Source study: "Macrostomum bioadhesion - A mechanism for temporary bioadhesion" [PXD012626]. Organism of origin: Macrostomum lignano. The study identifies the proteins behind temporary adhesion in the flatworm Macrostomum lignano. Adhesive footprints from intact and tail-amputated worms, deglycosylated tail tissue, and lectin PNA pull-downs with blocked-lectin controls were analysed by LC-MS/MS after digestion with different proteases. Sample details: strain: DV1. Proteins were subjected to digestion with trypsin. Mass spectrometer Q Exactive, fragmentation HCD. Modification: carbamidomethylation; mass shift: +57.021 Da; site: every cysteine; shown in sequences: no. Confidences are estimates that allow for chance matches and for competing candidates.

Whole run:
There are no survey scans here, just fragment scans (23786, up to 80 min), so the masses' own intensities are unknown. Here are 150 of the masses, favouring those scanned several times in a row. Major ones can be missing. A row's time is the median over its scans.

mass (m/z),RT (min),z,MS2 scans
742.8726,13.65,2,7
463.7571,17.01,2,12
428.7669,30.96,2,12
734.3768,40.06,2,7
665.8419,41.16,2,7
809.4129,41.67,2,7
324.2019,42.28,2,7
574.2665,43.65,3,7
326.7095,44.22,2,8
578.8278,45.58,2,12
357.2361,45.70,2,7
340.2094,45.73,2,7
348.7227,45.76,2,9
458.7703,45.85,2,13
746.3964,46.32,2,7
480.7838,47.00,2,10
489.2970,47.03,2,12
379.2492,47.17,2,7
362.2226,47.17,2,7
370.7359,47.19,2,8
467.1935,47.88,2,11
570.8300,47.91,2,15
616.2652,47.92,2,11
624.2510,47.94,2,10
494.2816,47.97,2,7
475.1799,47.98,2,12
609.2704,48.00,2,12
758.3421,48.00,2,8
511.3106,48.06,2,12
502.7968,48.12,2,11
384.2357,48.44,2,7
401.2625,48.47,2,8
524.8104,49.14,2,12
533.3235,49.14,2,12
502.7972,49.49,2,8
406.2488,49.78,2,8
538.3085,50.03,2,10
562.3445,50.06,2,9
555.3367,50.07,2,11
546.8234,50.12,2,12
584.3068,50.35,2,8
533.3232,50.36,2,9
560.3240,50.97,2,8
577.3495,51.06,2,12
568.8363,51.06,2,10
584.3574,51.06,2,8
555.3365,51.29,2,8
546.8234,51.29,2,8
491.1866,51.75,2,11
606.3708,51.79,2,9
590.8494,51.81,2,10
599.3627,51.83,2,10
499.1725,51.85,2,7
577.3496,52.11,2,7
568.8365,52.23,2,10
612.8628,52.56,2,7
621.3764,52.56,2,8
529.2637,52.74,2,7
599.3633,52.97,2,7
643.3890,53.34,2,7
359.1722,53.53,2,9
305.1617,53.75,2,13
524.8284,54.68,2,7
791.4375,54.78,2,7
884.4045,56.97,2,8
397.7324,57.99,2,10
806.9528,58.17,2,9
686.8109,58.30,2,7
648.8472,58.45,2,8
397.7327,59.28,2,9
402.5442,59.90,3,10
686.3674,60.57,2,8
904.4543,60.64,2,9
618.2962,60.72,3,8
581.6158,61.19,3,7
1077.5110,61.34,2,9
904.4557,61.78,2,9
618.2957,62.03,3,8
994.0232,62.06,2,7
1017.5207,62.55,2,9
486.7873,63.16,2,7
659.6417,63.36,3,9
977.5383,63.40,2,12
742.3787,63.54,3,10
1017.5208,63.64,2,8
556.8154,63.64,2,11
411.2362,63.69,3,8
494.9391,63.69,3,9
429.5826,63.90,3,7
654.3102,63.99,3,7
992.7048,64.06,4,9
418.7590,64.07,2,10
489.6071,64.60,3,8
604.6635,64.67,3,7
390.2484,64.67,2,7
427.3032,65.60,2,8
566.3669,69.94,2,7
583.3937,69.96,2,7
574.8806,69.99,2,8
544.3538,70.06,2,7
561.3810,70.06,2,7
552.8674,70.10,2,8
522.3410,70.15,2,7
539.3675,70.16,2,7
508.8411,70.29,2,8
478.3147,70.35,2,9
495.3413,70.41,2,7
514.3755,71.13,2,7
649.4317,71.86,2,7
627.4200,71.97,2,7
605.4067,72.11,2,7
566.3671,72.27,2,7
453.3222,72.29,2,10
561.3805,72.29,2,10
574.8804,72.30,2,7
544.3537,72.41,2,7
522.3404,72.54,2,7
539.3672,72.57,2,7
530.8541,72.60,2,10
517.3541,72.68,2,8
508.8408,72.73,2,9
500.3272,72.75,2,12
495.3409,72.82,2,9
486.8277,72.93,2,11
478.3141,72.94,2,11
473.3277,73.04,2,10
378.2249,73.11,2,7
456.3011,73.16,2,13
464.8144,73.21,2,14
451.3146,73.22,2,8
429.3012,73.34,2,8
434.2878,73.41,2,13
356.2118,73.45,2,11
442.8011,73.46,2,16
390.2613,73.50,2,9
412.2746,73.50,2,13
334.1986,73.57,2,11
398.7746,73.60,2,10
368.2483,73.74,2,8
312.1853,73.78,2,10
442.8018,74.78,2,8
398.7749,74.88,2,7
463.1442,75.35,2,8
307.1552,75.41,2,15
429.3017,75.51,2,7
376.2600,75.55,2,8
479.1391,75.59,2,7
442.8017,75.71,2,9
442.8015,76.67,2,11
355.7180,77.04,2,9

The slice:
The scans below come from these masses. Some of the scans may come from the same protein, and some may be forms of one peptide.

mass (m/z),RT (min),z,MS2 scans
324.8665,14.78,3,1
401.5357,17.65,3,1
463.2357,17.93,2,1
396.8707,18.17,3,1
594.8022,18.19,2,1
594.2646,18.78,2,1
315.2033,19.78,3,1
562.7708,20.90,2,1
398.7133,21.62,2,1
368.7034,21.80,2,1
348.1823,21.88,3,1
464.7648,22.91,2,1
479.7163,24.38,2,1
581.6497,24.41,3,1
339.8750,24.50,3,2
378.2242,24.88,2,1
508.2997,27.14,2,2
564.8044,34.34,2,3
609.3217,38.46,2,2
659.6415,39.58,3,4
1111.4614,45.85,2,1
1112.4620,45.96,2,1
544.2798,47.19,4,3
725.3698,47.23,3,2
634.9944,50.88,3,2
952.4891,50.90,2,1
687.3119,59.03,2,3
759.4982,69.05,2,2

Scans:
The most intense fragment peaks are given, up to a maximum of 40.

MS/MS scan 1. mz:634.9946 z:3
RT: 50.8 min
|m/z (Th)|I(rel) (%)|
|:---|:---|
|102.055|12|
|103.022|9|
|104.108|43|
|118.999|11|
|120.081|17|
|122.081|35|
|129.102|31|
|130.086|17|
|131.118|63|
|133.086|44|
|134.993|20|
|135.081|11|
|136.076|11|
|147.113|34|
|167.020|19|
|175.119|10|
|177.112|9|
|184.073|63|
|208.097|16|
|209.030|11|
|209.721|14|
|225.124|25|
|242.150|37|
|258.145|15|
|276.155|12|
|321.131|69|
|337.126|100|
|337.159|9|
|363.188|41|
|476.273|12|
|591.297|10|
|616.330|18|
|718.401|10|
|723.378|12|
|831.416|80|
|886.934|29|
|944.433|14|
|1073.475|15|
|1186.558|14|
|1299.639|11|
Match: LQSEVDRLEDELLSEK
P(correct): 99%
Source protein: Tropomyosin (BOX15_Mlig001499g1, A0A267FWC7)
Annotated peaks: y14++ (831.416), y3 (363.188), b2 (242.150), y1 (147.113), y1-H2O (129.102), y15-NH3++ (886.934), b2-NH3 (225.124), y10++ (616.330), y1-NH3 (130.086), y2-H2O (258.145), imm. E (102.055), y4 (476.273), y2 (276.155), y12++ (723.378), y6 (718.401)

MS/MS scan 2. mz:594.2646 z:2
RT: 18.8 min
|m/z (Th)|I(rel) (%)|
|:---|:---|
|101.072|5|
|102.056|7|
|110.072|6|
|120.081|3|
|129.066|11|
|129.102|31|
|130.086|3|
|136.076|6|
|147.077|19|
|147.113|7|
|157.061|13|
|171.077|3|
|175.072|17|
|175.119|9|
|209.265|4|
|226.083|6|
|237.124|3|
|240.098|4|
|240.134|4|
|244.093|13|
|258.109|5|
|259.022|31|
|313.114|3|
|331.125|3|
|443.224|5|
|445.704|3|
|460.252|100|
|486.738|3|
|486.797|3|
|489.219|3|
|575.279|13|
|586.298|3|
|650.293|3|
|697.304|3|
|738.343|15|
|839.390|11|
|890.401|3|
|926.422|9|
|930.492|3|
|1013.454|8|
Match: SSSSTYDPSTR
P(correct): 99%
Source protein: Arginase (A0A1I8GWE2)
Annotated peaks: y4 (460.252), a2 (147.077), b2 (175.072), y6 (738.343), b3-H2O (244.093), b2-H2O (157.061), y5 (575.279), y7 (839.390), y8 (926.422), y1 (175.119), y9 (1013.454), imm. Y (136.076), y4-NH3 (443.224), b4-H2O (331.125)

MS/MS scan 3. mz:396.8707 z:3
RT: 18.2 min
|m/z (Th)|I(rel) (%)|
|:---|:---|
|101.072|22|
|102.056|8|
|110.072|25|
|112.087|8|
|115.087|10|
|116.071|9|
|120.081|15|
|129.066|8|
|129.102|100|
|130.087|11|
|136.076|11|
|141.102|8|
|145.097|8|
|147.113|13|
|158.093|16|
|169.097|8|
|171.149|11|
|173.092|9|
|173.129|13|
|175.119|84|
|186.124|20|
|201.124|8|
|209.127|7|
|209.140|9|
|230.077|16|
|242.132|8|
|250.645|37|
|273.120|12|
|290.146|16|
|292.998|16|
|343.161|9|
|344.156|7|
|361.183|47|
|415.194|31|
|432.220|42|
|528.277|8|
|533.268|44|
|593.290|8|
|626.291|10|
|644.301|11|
Match: GKNDLQTAADR
P(correct): 99%
Source protein: 3'(2'),5'-bisphosphate nucleotidase 1 (BOX15_Mlig013044g3, A0A267F1X3)
Annotated peaks: y1 (175.119), y3 (361.183), y5 (533.268), y4 (432.220), b4 (415.194), imm. Q (101.072), b2 (186.124), y1-NH3 (158.093), y2 (290.146), internal-ND (230.077), y2-NH3 (273.120), y6-NH3 (644.301), internal-NDL (343.161), internal-TA (173.092), b5 (528.277), internal-TA-CO (145.097), imm. R-NH3 (112.087), b2-NH3 (169.097), y3-NH3 (344.156)

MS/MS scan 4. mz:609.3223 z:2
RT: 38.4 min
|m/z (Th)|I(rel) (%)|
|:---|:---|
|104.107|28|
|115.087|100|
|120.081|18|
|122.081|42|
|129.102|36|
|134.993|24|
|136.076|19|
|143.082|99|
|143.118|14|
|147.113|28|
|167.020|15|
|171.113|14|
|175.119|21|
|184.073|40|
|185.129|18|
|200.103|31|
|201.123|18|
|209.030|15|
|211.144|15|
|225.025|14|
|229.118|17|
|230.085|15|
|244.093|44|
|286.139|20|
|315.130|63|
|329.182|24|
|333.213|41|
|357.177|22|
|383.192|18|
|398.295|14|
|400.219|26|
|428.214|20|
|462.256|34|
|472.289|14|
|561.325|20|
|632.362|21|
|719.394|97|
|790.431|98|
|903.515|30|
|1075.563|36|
Match: AAGDLASAVESVK
P(correct): 99%
Source protein: Peptidase_M24 domain-containing protein (A0A1I8HA57)
Annotated peaks: a2 (115.087), b2 (143.082), y8 (790.431), y7 (719.394), b4 (315.130), internal-AGD (244.093), y3 (333.213), y1-H2O (129.102), y11 (1075.563), y4 (462.256), b3 (200.103), y9 (903.515), y1 (147.113), a5 (400.219), internal-ASAV (329.182), internal-AGDL (357.177), y6 (632.362), b5 (428.214), internal-GDL (286.139), y5 (561.325), internal-LA (185.129), internal-DL-CO (201.123), internal-DL (229.118), internal-AV (171.113), internal-AV-CO (143.118)

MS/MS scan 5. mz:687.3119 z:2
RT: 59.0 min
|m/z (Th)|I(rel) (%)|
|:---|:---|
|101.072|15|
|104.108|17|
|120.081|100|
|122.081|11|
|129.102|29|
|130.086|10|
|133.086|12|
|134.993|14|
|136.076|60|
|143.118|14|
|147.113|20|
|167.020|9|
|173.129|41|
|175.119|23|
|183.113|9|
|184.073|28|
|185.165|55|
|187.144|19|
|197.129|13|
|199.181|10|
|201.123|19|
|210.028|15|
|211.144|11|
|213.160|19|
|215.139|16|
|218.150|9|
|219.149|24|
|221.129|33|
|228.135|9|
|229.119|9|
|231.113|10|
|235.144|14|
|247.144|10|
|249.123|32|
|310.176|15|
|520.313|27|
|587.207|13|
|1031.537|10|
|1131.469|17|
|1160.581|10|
Match: not identified

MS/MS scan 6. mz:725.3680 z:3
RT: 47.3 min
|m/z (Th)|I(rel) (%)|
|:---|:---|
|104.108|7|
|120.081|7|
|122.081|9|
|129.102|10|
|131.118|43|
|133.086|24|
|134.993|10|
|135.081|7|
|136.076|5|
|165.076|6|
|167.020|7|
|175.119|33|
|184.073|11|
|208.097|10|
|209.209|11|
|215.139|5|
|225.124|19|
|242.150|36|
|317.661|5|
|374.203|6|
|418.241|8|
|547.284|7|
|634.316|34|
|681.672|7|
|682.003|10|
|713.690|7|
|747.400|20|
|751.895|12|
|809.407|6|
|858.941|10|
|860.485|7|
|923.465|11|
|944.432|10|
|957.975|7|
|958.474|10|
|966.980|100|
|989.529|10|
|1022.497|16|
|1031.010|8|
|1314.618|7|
Relative to scan 1, the neutral mass is about 271.12 Da heavier. Shared peaks include that scan's b2. Moved by the same mass: that scan's y1 to 418.241 (y3 here), y2 to 547.284 (y4 here), y3 to 634.316 (y5 here), y4 to 747.400 (y6 here), y6 to 989.529 (y8 here).
Match: LQSEVDRLEDELLSEKDR
P(correct): 99%
Source protein: Tropomyosin (BOX15_Mlig001499g1, A0A267FWC7)
Annotated peaks: y16++ (966.980), b2 (242.150), y5 (634.316), y1 (175.119), y6 (747.400), b2-NH3 (225.124), y17-NH3++ (1022.497), y12++ (751.895), y15++ (923.465), y8 (989.529), y16-NH3++ (958.474), y14++ (858.941), y17++ (1031.010), y3 (418.241), y4 (547.284), y7 (860.485), b11 (1314.618), y16-H2O++ (957.975), y13++ (809.407), y6++ (374.203), y5++ (317.661)

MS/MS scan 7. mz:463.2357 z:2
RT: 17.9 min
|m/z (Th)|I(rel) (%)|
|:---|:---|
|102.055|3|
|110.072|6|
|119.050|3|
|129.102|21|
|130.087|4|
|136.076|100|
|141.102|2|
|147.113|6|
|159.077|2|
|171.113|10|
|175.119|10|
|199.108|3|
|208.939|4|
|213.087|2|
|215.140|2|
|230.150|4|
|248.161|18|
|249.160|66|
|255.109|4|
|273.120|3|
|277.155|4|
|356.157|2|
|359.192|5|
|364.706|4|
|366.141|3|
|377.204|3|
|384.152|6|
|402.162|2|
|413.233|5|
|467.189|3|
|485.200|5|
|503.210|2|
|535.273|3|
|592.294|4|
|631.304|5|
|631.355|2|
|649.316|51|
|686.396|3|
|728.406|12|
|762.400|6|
Match: YIGGGTETK
P(correct): 99%
Source protein: Glutaredoxin-2, mitochondrial (A0A1I8HKS4)
Annotated peaks: imm. Y (136.076), a2 (249.160), y7 (649.316), y1-H2O (129.102), y2 (248.161), internal-IG (171.113), y1 (147.113), y8 (762.400), y7-H2O (631.304), y3-H2O (359.192), b2 (277.155), y2-H2O (230.150), y1-NH3 (130.087), y6 (592.294), y5 (535.273), internal-GGGT (273.120), y3 (377.204), imm. E (102.055), internal-GT (159.077)

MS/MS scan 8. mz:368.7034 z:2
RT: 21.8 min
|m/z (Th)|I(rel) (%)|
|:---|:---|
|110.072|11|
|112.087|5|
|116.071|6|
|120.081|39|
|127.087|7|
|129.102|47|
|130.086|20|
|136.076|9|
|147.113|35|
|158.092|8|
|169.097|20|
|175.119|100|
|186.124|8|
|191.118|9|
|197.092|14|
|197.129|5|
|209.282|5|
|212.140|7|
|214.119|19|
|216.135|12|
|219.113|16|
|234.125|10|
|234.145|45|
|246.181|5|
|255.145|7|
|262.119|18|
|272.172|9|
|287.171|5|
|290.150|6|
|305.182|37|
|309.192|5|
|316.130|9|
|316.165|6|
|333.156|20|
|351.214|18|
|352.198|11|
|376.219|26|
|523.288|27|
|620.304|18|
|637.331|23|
Match: VNFAASK
P(correct): 99%
Source protein: Profilin (BOX15_Mlig030237g3, A0A267F9E1)
Annotated peaks: y1-H2O (129.102), y2 (234.145), imm. F (120.081), y3 (305.182), y1 (147.113), y5 (523.288), y4 (376.219), y6 (637.331), internal-NFA (333.156), y1-NH3 (130.086), b2 (214.119), internal-NF (262.119), y6-NH3 (620.304), internal-FA (219.113), b2-NH3 (197.092), y2-H2O (216.135), internal-NF-CO (234.125), internal-FA-CO (191.118), a2 (186.124), internal-FAA (290.150), y3-H2O (287.171)

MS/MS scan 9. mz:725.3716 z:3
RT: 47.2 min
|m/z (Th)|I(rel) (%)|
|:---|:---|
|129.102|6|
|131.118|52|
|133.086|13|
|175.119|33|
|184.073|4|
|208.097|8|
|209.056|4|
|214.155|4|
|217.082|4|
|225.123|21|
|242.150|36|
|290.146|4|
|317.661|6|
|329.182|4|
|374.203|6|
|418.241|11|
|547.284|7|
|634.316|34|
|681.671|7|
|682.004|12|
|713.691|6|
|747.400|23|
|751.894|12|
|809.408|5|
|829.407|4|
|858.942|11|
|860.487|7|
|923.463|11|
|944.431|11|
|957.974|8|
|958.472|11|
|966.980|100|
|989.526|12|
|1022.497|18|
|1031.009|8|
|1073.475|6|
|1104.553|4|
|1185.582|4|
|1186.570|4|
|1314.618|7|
Same precursor as scan 6 and at about the same time. The peaks in common include scan 6's y7, y8, y12++, y13++, y14++, y15++, y16++ and y17++.
Match: LQSEVDRLEDELLSEKDR
P(correct): 99%
Source protein: Tropomyosin (BOX15_Mlig001499g1, A0A267FWC7)
Annotated peaks: y16++ (966.980), b2 (242.150), y5 (634.316), y1 (175.119), y6 (747.400), b2-NH3 (225.123), y17-NH3++ (1022.497), y8 (989.526), y12++ (751.894), y14++ (858.942), y3 (418.241), y16-NH3++ (958.472), y15++ (923.463), y17++ (1031.009), y16-H2O++ (957.974), y7 (860.487), y4 (547.284), b11 (1314.618), y5++ (317.661), y6++ (374.203), y13++ (809.408), a2 (214.155), y9 (1104.553), b3 (329.182), internal-SE (217.082), y2 (290.146), b10 (1185.582)

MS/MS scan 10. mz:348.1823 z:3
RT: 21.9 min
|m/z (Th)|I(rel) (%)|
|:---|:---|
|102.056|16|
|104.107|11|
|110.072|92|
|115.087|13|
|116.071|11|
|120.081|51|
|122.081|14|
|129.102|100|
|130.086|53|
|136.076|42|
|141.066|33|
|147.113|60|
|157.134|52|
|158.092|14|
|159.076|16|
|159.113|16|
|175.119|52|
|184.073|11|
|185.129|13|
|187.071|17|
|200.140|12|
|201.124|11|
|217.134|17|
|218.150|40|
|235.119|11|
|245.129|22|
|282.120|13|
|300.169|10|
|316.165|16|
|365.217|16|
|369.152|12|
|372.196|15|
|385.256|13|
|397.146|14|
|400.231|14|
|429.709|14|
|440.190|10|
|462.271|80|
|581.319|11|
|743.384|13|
Match: LADGSHPFAK
P(correct): 99%
Source protein: NADH-ubiquinone oxidoreductase 75 kDa subunit, mitochondrial (BOX15_Mlig014412g2, A0A267G7E3)
Annotated peaks: y1-H2O (129.102), imm. H (110.072), y4 (462.271), y1 (147.113), y1-NH3 (130.086), a2 (157.134), imm. F (120.081), y2 (218.150), internal-PF (245.129), internal-AD (187.071), internal-PF-CO (217.134), y3 (365.217), internal-AD-CO (159.076), internal-PFA (316.165), y7++ (372.196), internal-DGSH (397.146), y8++ (429.709), b2 (185.129), y7 (743.384), internal-GSH (282.120), y2-H2O (200.140), internal-HP (235.119), y2-NH3 (201.124), y5++ (300.169)

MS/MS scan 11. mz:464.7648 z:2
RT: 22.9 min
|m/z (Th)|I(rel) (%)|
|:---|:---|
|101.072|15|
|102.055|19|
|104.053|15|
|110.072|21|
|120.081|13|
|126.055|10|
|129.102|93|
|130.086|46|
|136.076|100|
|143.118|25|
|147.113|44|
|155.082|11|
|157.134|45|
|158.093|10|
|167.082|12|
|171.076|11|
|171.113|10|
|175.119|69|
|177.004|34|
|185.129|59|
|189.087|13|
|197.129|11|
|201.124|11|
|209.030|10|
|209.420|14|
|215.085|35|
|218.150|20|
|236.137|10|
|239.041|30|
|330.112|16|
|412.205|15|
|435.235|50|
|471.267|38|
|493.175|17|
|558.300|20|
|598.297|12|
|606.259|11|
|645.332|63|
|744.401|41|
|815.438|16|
Match: LAVSSPGAAR
P(correct): 99%
Source protein: NADH-ubiquinone oxidoreductase 75 kDa subunit, mitochondrial (BOX15_Mlig014412g2, A0A267G7E3)
Annotated peaks: y1 (175.119), y7 (645.332), b2 (185.129), a2 (157.134), y8 (744.401), y5 (471.267), y6 (558.300), y9 (815.438), y1-NH3 (158.093), y5++ (236.137)

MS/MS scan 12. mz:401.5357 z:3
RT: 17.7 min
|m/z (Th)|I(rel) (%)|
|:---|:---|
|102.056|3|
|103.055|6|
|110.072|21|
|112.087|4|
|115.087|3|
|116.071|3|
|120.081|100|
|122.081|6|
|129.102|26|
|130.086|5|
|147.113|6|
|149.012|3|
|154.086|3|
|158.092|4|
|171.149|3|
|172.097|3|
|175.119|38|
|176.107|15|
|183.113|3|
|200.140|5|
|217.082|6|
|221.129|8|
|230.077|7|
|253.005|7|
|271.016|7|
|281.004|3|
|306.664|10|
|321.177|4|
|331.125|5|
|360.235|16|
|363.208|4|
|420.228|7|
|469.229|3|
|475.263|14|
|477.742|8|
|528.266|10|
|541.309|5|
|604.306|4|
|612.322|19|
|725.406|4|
Match: FTDNLHDGKR
P(correct): 99%
Source protein: NADH-ubiquinone oxidoreductase 75 kDa subunit, mitochondrial (BOX15_Mlig014412g2, A0A267G7E3)
Annotated peaks: imm. F (120.081), y1 (175.119), imm. H (110.072), y5 (612.322), y3 (360.235), y4 (475.263), y5++ (306.664), y9++ (528.266), y8++ (477.742), a2 (221.129), internal-DN (230.077), y7++ (420.228), internal-TD (217.082), internal-TDN (331.125), y6 (725.406), y1-NH3 (158.092), imm. R-NH3 (112.087), y6++ (363.208), y8-NH3++ (469.229)

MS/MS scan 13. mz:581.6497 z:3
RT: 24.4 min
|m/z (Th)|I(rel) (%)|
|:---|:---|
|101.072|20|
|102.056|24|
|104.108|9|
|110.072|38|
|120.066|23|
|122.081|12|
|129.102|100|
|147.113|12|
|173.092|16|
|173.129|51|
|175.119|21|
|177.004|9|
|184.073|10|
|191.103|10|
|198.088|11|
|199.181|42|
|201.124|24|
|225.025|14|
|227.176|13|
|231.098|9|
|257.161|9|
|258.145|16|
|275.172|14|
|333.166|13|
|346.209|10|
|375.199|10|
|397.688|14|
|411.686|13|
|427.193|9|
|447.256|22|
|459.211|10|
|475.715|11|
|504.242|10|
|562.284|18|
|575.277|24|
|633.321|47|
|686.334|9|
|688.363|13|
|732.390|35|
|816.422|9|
Match: LLKPGGTNTEVADTAQK
P(correct): 99%
Source protein: Peptidase_M24 domain-containing protein (A0A1I8HA57)
Annotated peaks: y1-H2O (129.102), y6 (633.321), a2 (199.181), y7 (732.390), imm. E (102.056), y4 (447.256), imm. Q (101.072), y5 (562.284), y2-NH3 (258.145), y2 (275.172), b2 (227.176), y1 (147.113), y3 (346.209), internal-PGGTN (427.193), y2-H2O (257.161)

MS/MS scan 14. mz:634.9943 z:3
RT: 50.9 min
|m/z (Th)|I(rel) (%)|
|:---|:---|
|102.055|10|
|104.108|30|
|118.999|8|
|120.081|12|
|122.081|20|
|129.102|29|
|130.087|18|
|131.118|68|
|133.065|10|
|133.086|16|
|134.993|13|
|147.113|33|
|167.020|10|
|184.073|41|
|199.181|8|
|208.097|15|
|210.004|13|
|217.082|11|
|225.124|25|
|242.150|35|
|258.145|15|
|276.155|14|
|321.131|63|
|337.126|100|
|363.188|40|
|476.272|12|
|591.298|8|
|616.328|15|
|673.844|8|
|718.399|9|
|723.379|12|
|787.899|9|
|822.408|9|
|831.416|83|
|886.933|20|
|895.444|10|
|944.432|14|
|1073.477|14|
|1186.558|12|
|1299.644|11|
The same precursor as scan 1 and at about the same time. The peaks in common include scan 1's y1, y2, y3, y4, y6, y10++, y12++ and y14++.
Match: LQSEVDRLEDELLSEK
P(correct): 99%
Source protein: Tropomyosin (BOX15_Mlig001499g1, A0A267FWC7)
Annotated peaks: y14++ (831.416), y3 (363.188), b2 (242.150), y1 (147.113), y1-H2O (129.102), b2-NH3 (225.124), y15-NH3++ (886.933), y1-NH3 (130.087), y10++ (616.328), y2-H2O (258.145), y2 (276.155), y12++ (723.379), y4 (476.272), internal-SE (217.082), imm. E (102.055), y15++ (895.444), y6 (718.399), y13++ (787.899), y14-H2O++ (822.408), y11++ (673.844)

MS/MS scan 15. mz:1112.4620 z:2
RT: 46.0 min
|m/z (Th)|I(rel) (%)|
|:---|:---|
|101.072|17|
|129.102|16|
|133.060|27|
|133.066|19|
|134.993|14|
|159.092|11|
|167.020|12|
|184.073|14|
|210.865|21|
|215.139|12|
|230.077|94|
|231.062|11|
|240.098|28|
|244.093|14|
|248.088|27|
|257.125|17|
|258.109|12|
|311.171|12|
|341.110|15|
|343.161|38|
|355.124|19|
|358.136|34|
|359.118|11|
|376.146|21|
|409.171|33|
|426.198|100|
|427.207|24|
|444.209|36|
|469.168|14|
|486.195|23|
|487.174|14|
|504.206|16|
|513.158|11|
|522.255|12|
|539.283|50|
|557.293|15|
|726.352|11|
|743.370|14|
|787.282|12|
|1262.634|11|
Match: DNLTLWTSEQGGDDGEQQDN selected as M+2
P(correct): 90%
Source protein: 14_3_3 domain-containing protein (A0A1I8II35)
Annotated peaks: b4-H2O (426.198), b2 (230.077), b5-H2O (539.283), b3 (343.161), b4 (444.209), y3-H2O (358.136), internal-EQ-H2O (240.098), y2 (248.088), y1 (133.060), y4-H2O (486.195), y3 (376.146), imm. Q (101.072), internal-QQ (257.125), y4 (504.206), b5 (557.293), y4-NH3 (487.174), b6 (743.370), internal-QD (244.093), internal-LT (215.139), internal-EQ (258.109), y7-H2O (787.282), imm. W (159.092), y2-NH3 (231.062), b6-NH3 (726.352), y3-NH3 (359.118)

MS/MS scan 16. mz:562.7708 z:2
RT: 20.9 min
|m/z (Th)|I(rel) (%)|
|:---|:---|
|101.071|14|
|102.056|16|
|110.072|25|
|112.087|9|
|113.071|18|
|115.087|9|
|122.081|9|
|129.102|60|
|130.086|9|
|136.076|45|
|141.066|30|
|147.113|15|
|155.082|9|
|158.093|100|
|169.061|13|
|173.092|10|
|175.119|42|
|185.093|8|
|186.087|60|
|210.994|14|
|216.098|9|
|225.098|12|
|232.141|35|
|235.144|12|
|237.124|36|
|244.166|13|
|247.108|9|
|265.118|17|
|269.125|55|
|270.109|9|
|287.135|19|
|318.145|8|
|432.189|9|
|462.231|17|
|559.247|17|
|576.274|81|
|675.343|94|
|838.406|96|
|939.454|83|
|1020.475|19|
Match: NATYVNTEGR
P(correct): 99%
Source protein: NADH-ubiquinone oxidoreductase 75 kDa subunit, mitochondrial (BOX15_Mlig014412g2, A0A267G7E3)
Annotated peaks: a2 (158.093), y7 (838.406), y6 (675.343), y8 (939.454), y5 (576.274), b2 (186.087), b3-H2O (269.125), imm. Y (136.076), y1 (175.119), internal-TY-CO (237.124), y2 (232.141), b3 (287.135), internal-TY (265.118), y5-NH3 (559.247), y4 (462.231), imm. E (102.056), b2-NH3 (169.061), internal-AT (173.092), b3-NH3 (270.109), internal-NT (216.098), b4-H2O (432.189), imm. R-NH3 (112.087), internal-AT-H2O (155.082), internal-TY-H2O (247.108)

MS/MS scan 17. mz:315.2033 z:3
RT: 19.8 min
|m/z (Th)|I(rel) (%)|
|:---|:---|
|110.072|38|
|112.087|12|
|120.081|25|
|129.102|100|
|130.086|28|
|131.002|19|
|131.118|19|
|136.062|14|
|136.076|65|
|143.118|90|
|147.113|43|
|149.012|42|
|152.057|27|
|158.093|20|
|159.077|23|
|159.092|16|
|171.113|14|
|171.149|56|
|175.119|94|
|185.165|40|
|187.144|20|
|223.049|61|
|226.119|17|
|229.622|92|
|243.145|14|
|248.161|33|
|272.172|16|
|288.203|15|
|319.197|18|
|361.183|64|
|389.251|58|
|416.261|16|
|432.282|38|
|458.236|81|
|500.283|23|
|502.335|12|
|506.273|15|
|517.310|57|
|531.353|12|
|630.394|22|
Match: VITGALNKK
P(correct): 85%
Alternative assignments: something else 15%
Source protein: Peptidase_M24 domain-containing protein (A0A1I8HA57)
Annotated peaks: y1-H2O (129.102), y3 (389.251), y1 (147.113), a2 (185.165), y1-NH3 (130.086), y6 (630.394), y4 (502.335)

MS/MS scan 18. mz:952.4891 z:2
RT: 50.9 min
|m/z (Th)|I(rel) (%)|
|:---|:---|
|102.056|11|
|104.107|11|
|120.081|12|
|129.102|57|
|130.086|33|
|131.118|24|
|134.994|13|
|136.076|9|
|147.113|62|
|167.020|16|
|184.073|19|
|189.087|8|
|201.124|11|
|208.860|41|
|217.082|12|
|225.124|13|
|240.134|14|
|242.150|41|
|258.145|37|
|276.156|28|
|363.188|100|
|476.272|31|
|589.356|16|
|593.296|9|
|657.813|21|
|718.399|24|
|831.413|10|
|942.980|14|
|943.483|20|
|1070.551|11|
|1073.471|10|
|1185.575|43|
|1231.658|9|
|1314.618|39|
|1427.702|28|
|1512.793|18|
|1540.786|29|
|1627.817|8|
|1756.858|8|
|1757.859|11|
Match: LQSEVDRLEDELLSEK selected as M+1
P(correct): 99%
Source protein: Tropomyosin (BOX15_Mlig001499g1, A0A267FWC7)
Annotated peaks: y3 (363.188), y1 (147.113), y1-H2O (129.102), b10 (1185.575), b2 (242.150), b11 (1314.618), y2-H2O (258.145), y1-NH3 (130.086), y4 (476.272), b13 (1540.786), b12 (1427.702), y2 (276.156), y6 (718.399), b11++ (657.813), p-NH3++ (943.483), a13 (1512.793), y5 (589.356), p-H2O++ (942.980), b2-NH3 (225.124), internal-SE (217.082), b9 (1070.551), internal-LS (201.124), b15 M+1 (1757.859), imm. E (102.056), y14++ (831.413), y10 (1231.658), b10++ (593.296), b15 (1756.858), b14 (1627.817), internal-SE-CO (189.087)

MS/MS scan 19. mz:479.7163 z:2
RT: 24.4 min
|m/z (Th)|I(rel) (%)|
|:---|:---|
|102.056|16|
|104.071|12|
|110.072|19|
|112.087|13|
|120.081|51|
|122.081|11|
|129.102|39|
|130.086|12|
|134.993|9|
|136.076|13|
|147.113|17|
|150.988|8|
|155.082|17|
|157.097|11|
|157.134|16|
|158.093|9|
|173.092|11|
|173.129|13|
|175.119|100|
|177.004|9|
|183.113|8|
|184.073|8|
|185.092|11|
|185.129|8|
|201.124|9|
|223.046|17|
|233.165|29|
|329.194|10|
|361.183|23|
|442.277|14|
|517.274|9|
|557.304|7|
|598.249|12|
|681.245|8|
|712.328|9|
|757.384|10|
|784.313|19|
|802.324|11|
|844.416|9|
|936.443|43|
Match: no peptide assigned

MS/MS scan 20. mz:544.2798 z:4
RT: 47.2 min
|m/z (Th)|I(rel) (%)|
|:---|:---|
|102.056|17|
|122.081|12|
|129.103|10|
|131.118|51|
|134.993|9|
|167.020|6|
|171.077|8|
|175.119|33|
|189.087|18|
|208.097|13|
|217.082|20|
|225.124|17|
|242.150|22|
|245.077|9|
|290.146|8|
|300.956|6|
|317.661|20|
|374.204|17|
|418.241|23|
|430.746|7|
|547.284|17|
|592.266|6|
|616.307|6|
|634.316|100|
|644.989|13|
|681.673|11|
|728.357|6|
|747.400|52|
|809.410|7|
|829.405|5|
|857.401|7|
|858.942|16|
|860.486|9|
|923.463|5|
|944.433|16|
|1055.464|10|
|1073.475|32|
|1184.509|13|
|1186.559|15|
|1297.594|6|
Same neutral mass as scan 9, at another charge and at about the same time. Shared peaks include that scan's y5, y5++, y6, y6++, y7, y13++, y14++ and y15++.
Match: LQSEVDRLEDELLSEKDR
P(correct): 99%
Source protein: Tropomyosin (BOX15_Mlig001499g1, A0A267FWC7)
Annotated peaks: y5 (634.316), y6 (747.400), y1 (175.119), y3 (418.241), b2 (242.150), y5++ (317.661), internal-SE (217.082), internal-SE-CO (189.087), y6++ (374.204), imm. E (102.056), y4 (547.284), b2-NH3 (225.124), y14++ (858.942), y16+++ (644.989), y7 (860.486), internal-ED (245.077), y2 (290.146), y7++ (430.746), y13++ (809.410), y5-H2O (616.307), b11-NH3 (1297.594), y15++ (923.463)

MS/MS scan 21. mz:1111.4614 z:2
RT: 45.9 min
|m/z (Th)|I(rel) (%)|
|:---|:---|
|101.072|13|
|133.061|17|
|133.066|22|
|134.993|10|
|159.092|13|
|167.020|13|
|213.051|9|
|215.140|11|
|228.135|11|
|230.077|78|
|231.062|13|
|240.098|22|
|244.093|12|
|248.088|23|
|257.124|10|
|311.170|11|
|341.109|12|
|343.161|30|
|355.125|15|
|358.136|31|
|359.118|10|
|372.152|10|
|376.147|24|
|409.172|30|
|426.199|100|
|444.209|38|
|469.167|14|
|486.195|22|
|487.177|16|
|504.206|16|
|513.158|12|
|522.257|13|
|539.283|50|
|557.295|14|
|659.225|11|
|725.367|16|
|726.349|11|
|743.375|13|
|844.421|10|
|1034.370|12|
Match: DNLTLWTSEQGGDDGEQQDN
P(correct): 99%
Source protein: 14_3_3 domain-containing protein (A0A1I8II35)
Annotated peaks: b4-H2O (426.199), b2 (230.077), b5-H2O (539.283), b4 (444.209), y3-H2O (358.136), b3 (343.161), y3 (376.147), y2 (248.088), y4-H2O (486.195), y1 (133.061), y4-NH3 (487.177), y4 (504.206), b6-H2O (725.367), b5 (557.295), y2-NH3 (231.062), b6 (743.375), imm. Q (101.072), imm. W (159.092), internal-QD (244.093), y10 (1034.370), internal-LT (215.140), b6-NH3 (726.349), internal-NL (228.135), internal-QQ (257.124), y3-NH3 (359.118), internal-QQD (372.152), b7 (844.421), b2-NH3 (213.051)

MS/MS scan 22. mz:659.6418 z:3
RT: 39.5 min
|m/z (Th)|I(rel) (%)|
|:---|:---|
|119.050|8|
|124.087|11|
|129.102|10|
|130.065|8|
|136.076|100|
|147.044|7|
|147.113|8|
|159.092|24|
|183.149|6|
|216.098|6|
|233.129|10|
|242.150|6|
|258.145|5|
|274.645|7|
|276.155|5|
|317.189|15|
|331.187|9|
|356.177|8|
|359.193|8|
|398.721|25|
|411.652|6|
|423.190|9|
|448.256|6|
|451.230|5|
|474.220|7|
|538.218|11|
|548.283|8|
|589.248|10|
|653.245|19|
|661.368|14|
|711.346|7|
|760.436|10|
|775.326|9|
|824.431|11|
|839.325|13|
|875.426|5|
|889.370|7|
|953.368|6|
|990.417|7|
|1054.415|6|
Match: unidentified

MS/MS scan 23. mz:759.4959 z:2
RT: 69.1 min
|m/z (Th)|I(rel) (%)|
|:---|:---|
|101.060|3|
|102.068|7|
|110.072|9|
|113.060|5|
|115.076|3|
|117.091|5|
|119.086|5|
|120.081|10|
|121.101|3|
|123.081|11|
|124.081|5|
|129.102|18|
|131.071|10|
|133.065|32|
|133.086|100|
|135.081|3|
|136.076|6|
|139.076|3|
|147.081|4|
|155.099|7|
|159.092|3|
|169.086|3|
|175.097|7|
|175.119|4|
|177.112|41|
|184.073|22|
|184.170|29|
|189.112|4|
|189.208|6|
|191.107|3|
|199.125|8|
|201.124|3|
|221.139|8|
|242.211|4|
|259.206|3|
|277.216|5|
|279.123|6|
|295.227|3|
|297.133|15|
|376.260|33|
Match: not identified

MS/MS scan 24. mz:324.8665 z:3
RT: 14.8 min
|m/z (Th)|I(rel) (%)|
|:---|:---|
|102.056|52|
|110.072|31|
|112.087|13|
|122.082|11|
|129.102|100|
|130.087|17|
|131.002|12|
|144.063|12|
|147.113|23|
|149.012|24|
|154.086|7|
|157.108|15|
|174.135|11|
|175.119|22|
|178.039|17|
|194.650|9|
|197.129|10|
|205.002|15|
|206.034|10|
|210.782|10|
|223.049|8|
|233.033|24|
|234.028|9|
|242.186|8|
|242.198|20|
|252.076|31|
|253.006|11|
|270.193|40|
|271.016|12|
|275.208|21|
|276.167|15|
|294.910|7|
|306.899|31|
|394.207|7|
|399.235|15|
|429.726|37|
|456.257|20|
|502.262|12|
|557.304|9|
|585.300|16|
Match: RIEGEIKK
P(correct): 98%
Source protein: Charged multivesicular body protein 2b (BOX15_Mlig014354g1, A0A267GAA9)
Annotated peaks: y1-H2O (129.102), imm. E (102.056), b2 (270.193), y1 (147.113), y2 (275.208), a2 (242.198), b4 (456.257), y1-NH3 (130.087), b5 (585.300), b3 (399.235), imm. R-NH3 (112.087), y3++ (194.650), a5 (557.304)

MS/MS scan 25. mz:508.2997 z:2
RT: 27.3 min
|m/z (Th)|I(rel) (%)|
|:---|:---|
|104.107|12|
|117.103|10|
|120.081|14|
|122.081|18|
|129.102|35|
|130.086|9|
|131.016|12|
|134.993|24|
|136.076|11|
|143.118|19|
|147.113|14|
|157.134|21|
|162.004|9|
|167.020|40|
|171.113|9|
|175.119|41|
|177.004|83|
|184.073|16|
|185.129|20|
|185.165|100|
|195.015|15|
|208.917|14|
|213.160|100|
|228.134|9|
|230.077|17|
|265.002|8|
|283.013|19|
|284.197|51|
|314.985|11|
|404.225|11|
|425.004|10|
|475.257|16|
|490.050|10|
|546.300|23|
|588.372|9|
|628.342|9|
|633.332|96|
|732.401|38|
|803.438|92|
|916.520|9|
Match: VLAVSAASAAR
P(correct): 99%
Source protein: 3'(2'),5'-bisphosphate nucleotidase 1 (BOX15_Mlig013044g3, A0A267F1X3)
Annotated peaks: a2 (185.165), b2 (213.160), y7 (633.332), y9 (803.438), b3 (284.197), y1 (175.119), y8 (732.401), y6 (546.300), internal-LA-CO (157.134), internal-LA (185.129), internal-AV-CO (143.118), y4 (404.225), y10 (916.520), internal-AV (171.113)

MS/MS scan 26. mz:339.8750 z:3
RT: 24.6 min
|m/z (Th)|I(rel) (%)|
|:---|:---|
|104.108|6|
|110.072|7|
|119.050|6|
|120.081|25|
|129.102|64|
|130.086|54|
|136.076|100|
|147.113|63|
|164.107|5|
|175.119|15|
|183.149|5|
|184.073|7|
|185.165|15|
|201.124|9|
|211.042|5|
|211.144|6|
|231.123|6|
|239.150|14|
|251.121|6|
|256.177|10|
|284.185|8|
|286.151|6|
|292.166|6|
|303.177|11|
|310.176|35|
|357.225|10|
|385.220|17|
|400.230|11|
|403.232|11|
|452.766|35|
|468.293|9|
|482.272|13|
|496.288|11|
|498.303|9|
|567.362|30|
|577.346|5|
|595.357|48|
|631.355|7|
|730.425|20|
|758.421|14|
Match: IVREPLYK
P(correct): 99%
Source protein: Arginase (A0A1I8GWE2)
Annotated peaks: imm. Y (136.076), y1-H2O (129.102), y1 (147.113), y1-NH3 (130.086), b5 (595.357), y7++ (452.766), y2 (310.176), a5 (567.362), internal-VRE (385.220), a2 (185.165), internal-VREP (482.272), y6++ (403.232), internal-REPL (496.288), internal-VR (256.177), b4 (498.303), internal-RE (286.151), internal-PL (211.144), y2-H2O (292.166), b5-H2O (577.346), internal-PL-CO (183.149)

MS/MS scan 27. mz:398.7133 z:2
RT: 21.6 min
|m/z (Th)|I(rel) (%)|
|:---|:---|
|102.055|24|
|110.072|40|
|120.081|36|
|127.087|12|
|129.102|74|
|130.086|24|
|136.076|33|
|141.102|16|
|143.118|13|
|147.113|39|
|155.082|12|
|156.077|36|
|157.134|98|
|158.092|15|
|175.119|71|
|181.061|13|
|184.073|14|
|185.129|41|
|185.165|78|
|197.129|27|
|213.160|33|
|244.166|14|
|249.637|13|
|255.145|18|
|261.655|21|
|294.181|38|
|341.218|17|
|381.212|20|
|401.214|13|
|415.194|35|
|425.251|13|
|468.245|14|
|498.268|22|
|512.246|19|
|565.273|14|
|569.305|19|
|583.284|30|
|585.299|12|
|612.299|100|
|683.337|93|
Match: LAGSSSFK
P(correct): 99%
Source protein: Phospholipid scramblase (BOX15_Mlig010494g1, A0A267DHC1)
Annotated peaks: y6 (612.299), a2 (157.134), y7 (683.337), y1-H2O (129.102), b2 (185.129), y1 (147.113), y2 (294.181), imm. F (120.081), y1-NH3 (130.086), y3 (381.212), y4 (468.245)

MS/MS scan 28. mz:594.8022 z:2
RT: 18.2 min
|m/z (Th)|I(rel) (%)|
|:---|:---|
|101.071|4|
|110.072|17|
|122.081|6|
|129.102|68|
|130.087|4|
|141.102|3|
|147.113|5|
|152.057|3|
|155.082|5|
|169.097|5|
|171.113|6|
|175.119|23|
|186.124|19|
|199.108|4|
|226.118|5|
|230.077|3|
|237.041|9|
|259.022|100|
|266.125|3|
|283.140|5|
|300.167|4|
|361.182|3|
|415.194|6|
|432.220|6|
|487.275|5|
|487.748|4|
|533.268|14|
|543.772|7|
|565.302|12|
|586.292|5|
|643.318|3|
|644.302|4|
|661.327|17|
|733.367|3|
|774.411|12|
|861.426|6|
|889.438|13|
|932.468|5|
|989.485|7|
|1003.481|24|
The same neutral mass as scan 3, in a different charge state and at about the same time. Shared peaks include scan 3's b2, b4, y1, y3, y4 and y5.
Match: GKNDLQTAADR
P(correct): 99%
Source protein: 3'(2'),5'-bisphosphate nucleotidase 1 (BOX15_Mlig013044g3, A0A267F1X3)
Annotated peaks: y9 (1003.481), y1 (175.119), b2 (186.124), y6 (661.327), y5 (533.268), y8 (889.438), y7 (774.411), y4 (432.220), b4 (415.194), p-NH3++ (586.292), b2-NH3 (169.097), b3-NH3 (283.140), b3 (300.167), y6-NH3 (644.302), imm. Q (101.071), y6-H2O (643.318), y3 (361.182)

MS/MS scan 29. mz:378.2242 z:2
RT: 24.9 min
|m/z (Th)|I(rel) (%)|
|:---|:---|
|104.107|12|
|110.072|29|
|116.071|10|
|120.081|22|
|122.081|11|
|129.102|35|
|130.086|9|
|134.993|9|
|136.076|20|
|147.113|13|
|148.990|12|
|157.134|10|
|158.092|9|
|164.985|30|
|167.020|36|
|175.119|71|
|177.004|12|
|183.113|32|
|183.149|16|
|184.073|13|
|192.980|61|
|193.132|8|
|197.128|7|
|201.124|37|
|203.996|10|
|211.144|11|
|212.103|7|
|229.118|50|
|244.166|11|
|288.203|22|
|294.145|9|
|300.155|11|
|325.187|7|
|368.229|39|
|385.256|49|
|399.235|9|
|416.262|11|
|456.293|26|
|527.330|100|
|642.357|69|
Match: LDAAPIR
P(correct): 99%
Source protein: NADH-ubiquinone oxidoreductase 75 kDa subunit, mitochondrial (BOX15_Mlig014412g2, A0A267G7E3)
Annotated peaks: y5 (527.330), y1 (175.119), y6 (642.357), b2 (229.118), y3 (385.256), y3-NH3 (368.229), a2 (201.124), y4 (456.293), y2 (288.203), internal-PI-CO (183.149), b3 (300.155), internal-PI (211.144), y1-NH3 (158.092)

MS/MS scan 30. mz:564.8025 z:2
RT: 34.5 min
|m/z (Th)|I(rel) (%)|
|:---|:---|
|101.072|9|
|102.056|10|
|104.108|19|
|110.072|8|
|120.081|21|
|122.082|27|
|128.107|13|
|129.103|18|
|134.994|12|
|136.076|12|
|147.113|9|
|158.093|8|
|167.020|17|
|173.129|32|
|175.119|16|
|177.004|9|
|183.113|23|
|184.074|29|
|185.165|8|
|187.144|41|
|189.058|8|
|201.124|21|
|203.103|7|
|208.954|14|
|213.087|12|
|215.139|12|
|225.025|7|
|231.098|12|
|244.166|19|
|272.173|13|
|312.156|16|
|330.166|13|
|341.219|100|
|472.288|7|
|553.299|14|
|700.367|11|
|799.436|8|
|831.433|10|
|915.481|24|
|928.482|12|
Match: VTEVFPDPPK
P(correct): 99%
Source protein: Arginase (A0A1I8GWE2)
Annotated peaks: y3 (341.219), a2 (173.129), b2-H2O (183.113), imm. F (120.081), b2 (201.124), y2 (244.166), y1-H2O (129.103), b3-H2O (312.156), y5 (553.299), b3 (330.166), internal-TE (231.098), internal-PD (213.087), y8 (928.482), y6 (700.367), imm. E (102.056), y1 (147.113), y7 (799.436), internal-TE-CO (203.103)

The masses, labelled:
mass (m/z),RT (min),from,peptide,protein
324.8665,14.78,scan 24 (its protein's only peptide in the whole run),RIEGEIKK,Charged multivesicular body protein 2b (A0A267GAA9) (rests on one peptide)
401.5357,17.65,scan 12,FTDNLHDGKR,"NADH-ubiquinone oxidoreductase 75 kDa subunit, mitochondrial (A0A267G7E3)"
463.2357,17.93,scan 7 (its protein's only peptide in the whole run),YIGGGTETK,"Glutaredoxin-2, mitochondrial (A0A1I8HKS4) (rests on one peptide)"
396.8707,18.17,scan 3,GKNDLQTAADR,"3'(2'),5'-bisphosphate nucleotidase 1 (A0A267F1X3)"
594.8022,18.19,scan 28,GKNDLQTAADR,"3'(2'),5'-bisphosphate nucleotidase 1 (A0A267F1X3)"
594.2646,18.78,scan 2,SSSSTYDPSTR,Arginase (A0A1I8GWE2)
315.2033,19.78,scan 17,VITGALNKK,Peptidase_M24 domain-containing protein (A0A1I8HA57)
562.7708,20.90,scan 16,NATYVNTEGR,"NADH-ubiquinone oxidoreductase 75 kDa subunit, mitochondrial (A0A267G7E3)"
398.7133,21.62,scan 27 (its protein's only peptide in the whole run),LAGSSSFK,Phospholipid scramblase (A0A267DHC1) (rests on one peptide)
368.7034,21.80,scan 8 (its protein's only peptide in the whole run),VNFAASK,Profilin (A0A267F9E1) (rests on one peptide)
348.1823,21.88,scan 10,LADGSHPFAK,"NADH-ubiquinone oxidoreductase 75 kDa subunit, mitochondrial (A0A267G7E3)"
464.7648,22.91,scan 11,LAVSSPGAAR,"NADH-ubiquinone oxidoreductase 75 kDa subunit, mitochondrial (A0A267G7E3)"
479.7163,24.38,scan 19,not assigned,-
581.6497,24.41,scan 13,LLKPGGTNTEVADTAQK,Peptidase_M24 domain-containing protein (A0A1I8HA57)
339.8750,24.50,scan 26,IVREPLYK,Arginase (A0A1I8GWE2)
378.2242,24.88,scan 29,LDAAPIR,"NADH-ubiquinone oxidoreductase 75 kDa subunit, mitochondrial (A0A267G7E3)"
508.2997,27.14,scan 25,VLAVSAASAAR,"3'(2'),5'-bisphosphate nucleotidase 1 (A0A267F1X3)"
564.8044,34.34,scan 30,VTEVFPDPPK,Arginase (A0A1I8GWE2)
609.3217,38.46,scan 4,AAGDLASAVESVK,Peptidase_M24 domain-containing protein (A0A1I8HA57)
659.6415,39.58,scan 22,not assigned,-
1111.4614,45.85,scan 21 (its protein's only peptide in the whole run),DNLTLWTSEQGGDDGEQQDN,14_3_3 domain-containing protein (A0A1I8II35) (rests on one peptide)
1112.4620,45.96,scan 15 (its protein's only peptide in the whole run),DNLTLWTSEQGGDDGEQQDN selected as M+2,14_3_3 domain-containing protein (A0A1I8II35) (rests on one peptide)
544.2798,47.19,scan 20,LQSEVDRLEDELLSEKDR,Tropomyosin (A0A267FWC7)
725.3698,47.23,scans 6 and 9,LQSEVDRLEDELLSEKDR,Tropomyosin (A0A267FWC7)
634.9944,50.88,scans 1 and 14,LQSEVDRLEDELLSEK,Tropomyosin (A0A267FWC7)
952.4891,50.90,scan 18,LQSEVDRLEDELLSEK selected as M+1,Tropomyosin (A0A267FWC7)
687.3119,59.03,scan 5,not assigned,-
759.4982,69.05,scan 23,not assigned,-

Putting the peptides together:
- Scans 1, 6, 9, 14, 18 and 20: 2 peptides of Tropomyosin (BOX15_Mlig001499g1, A0A267FWC7). These scans cover residues 249-266 of its 284 residues.
- Scans 2, 26 and 30: 3 peptides of Arginase (A0A1I8GWE2). These scans cover residues 26-44 and 93-102 of its 376 residues.
- Scans 3, 25 and 28: 2 peptides of 3'(2'),5'-bisphosphate nucleotidase 1 (BOX15_Mlig013044g3, A0A267F1X3). These scans cover residues 24-34 and 54-64 of its 324 residues.
- Scans 4, 13 and 17: 3 peptides of Peptidase_M24 domain-containing protein (A0A1I8HA57). These scans cover residues 158-174, 358-366 and 376-388 of its 391 residues.
- Scans 10, 11, 12, 16 and 29: 5 peptides of NADH-ubiquinone oxidoreductase 75 kDa subunit, mitochondrial (BOX15_Mlig014412g2, A0A267G7E3). These scans cover residues 165-174, 469-478, 611-620, 626-635 and 698-704 of its 739 residues.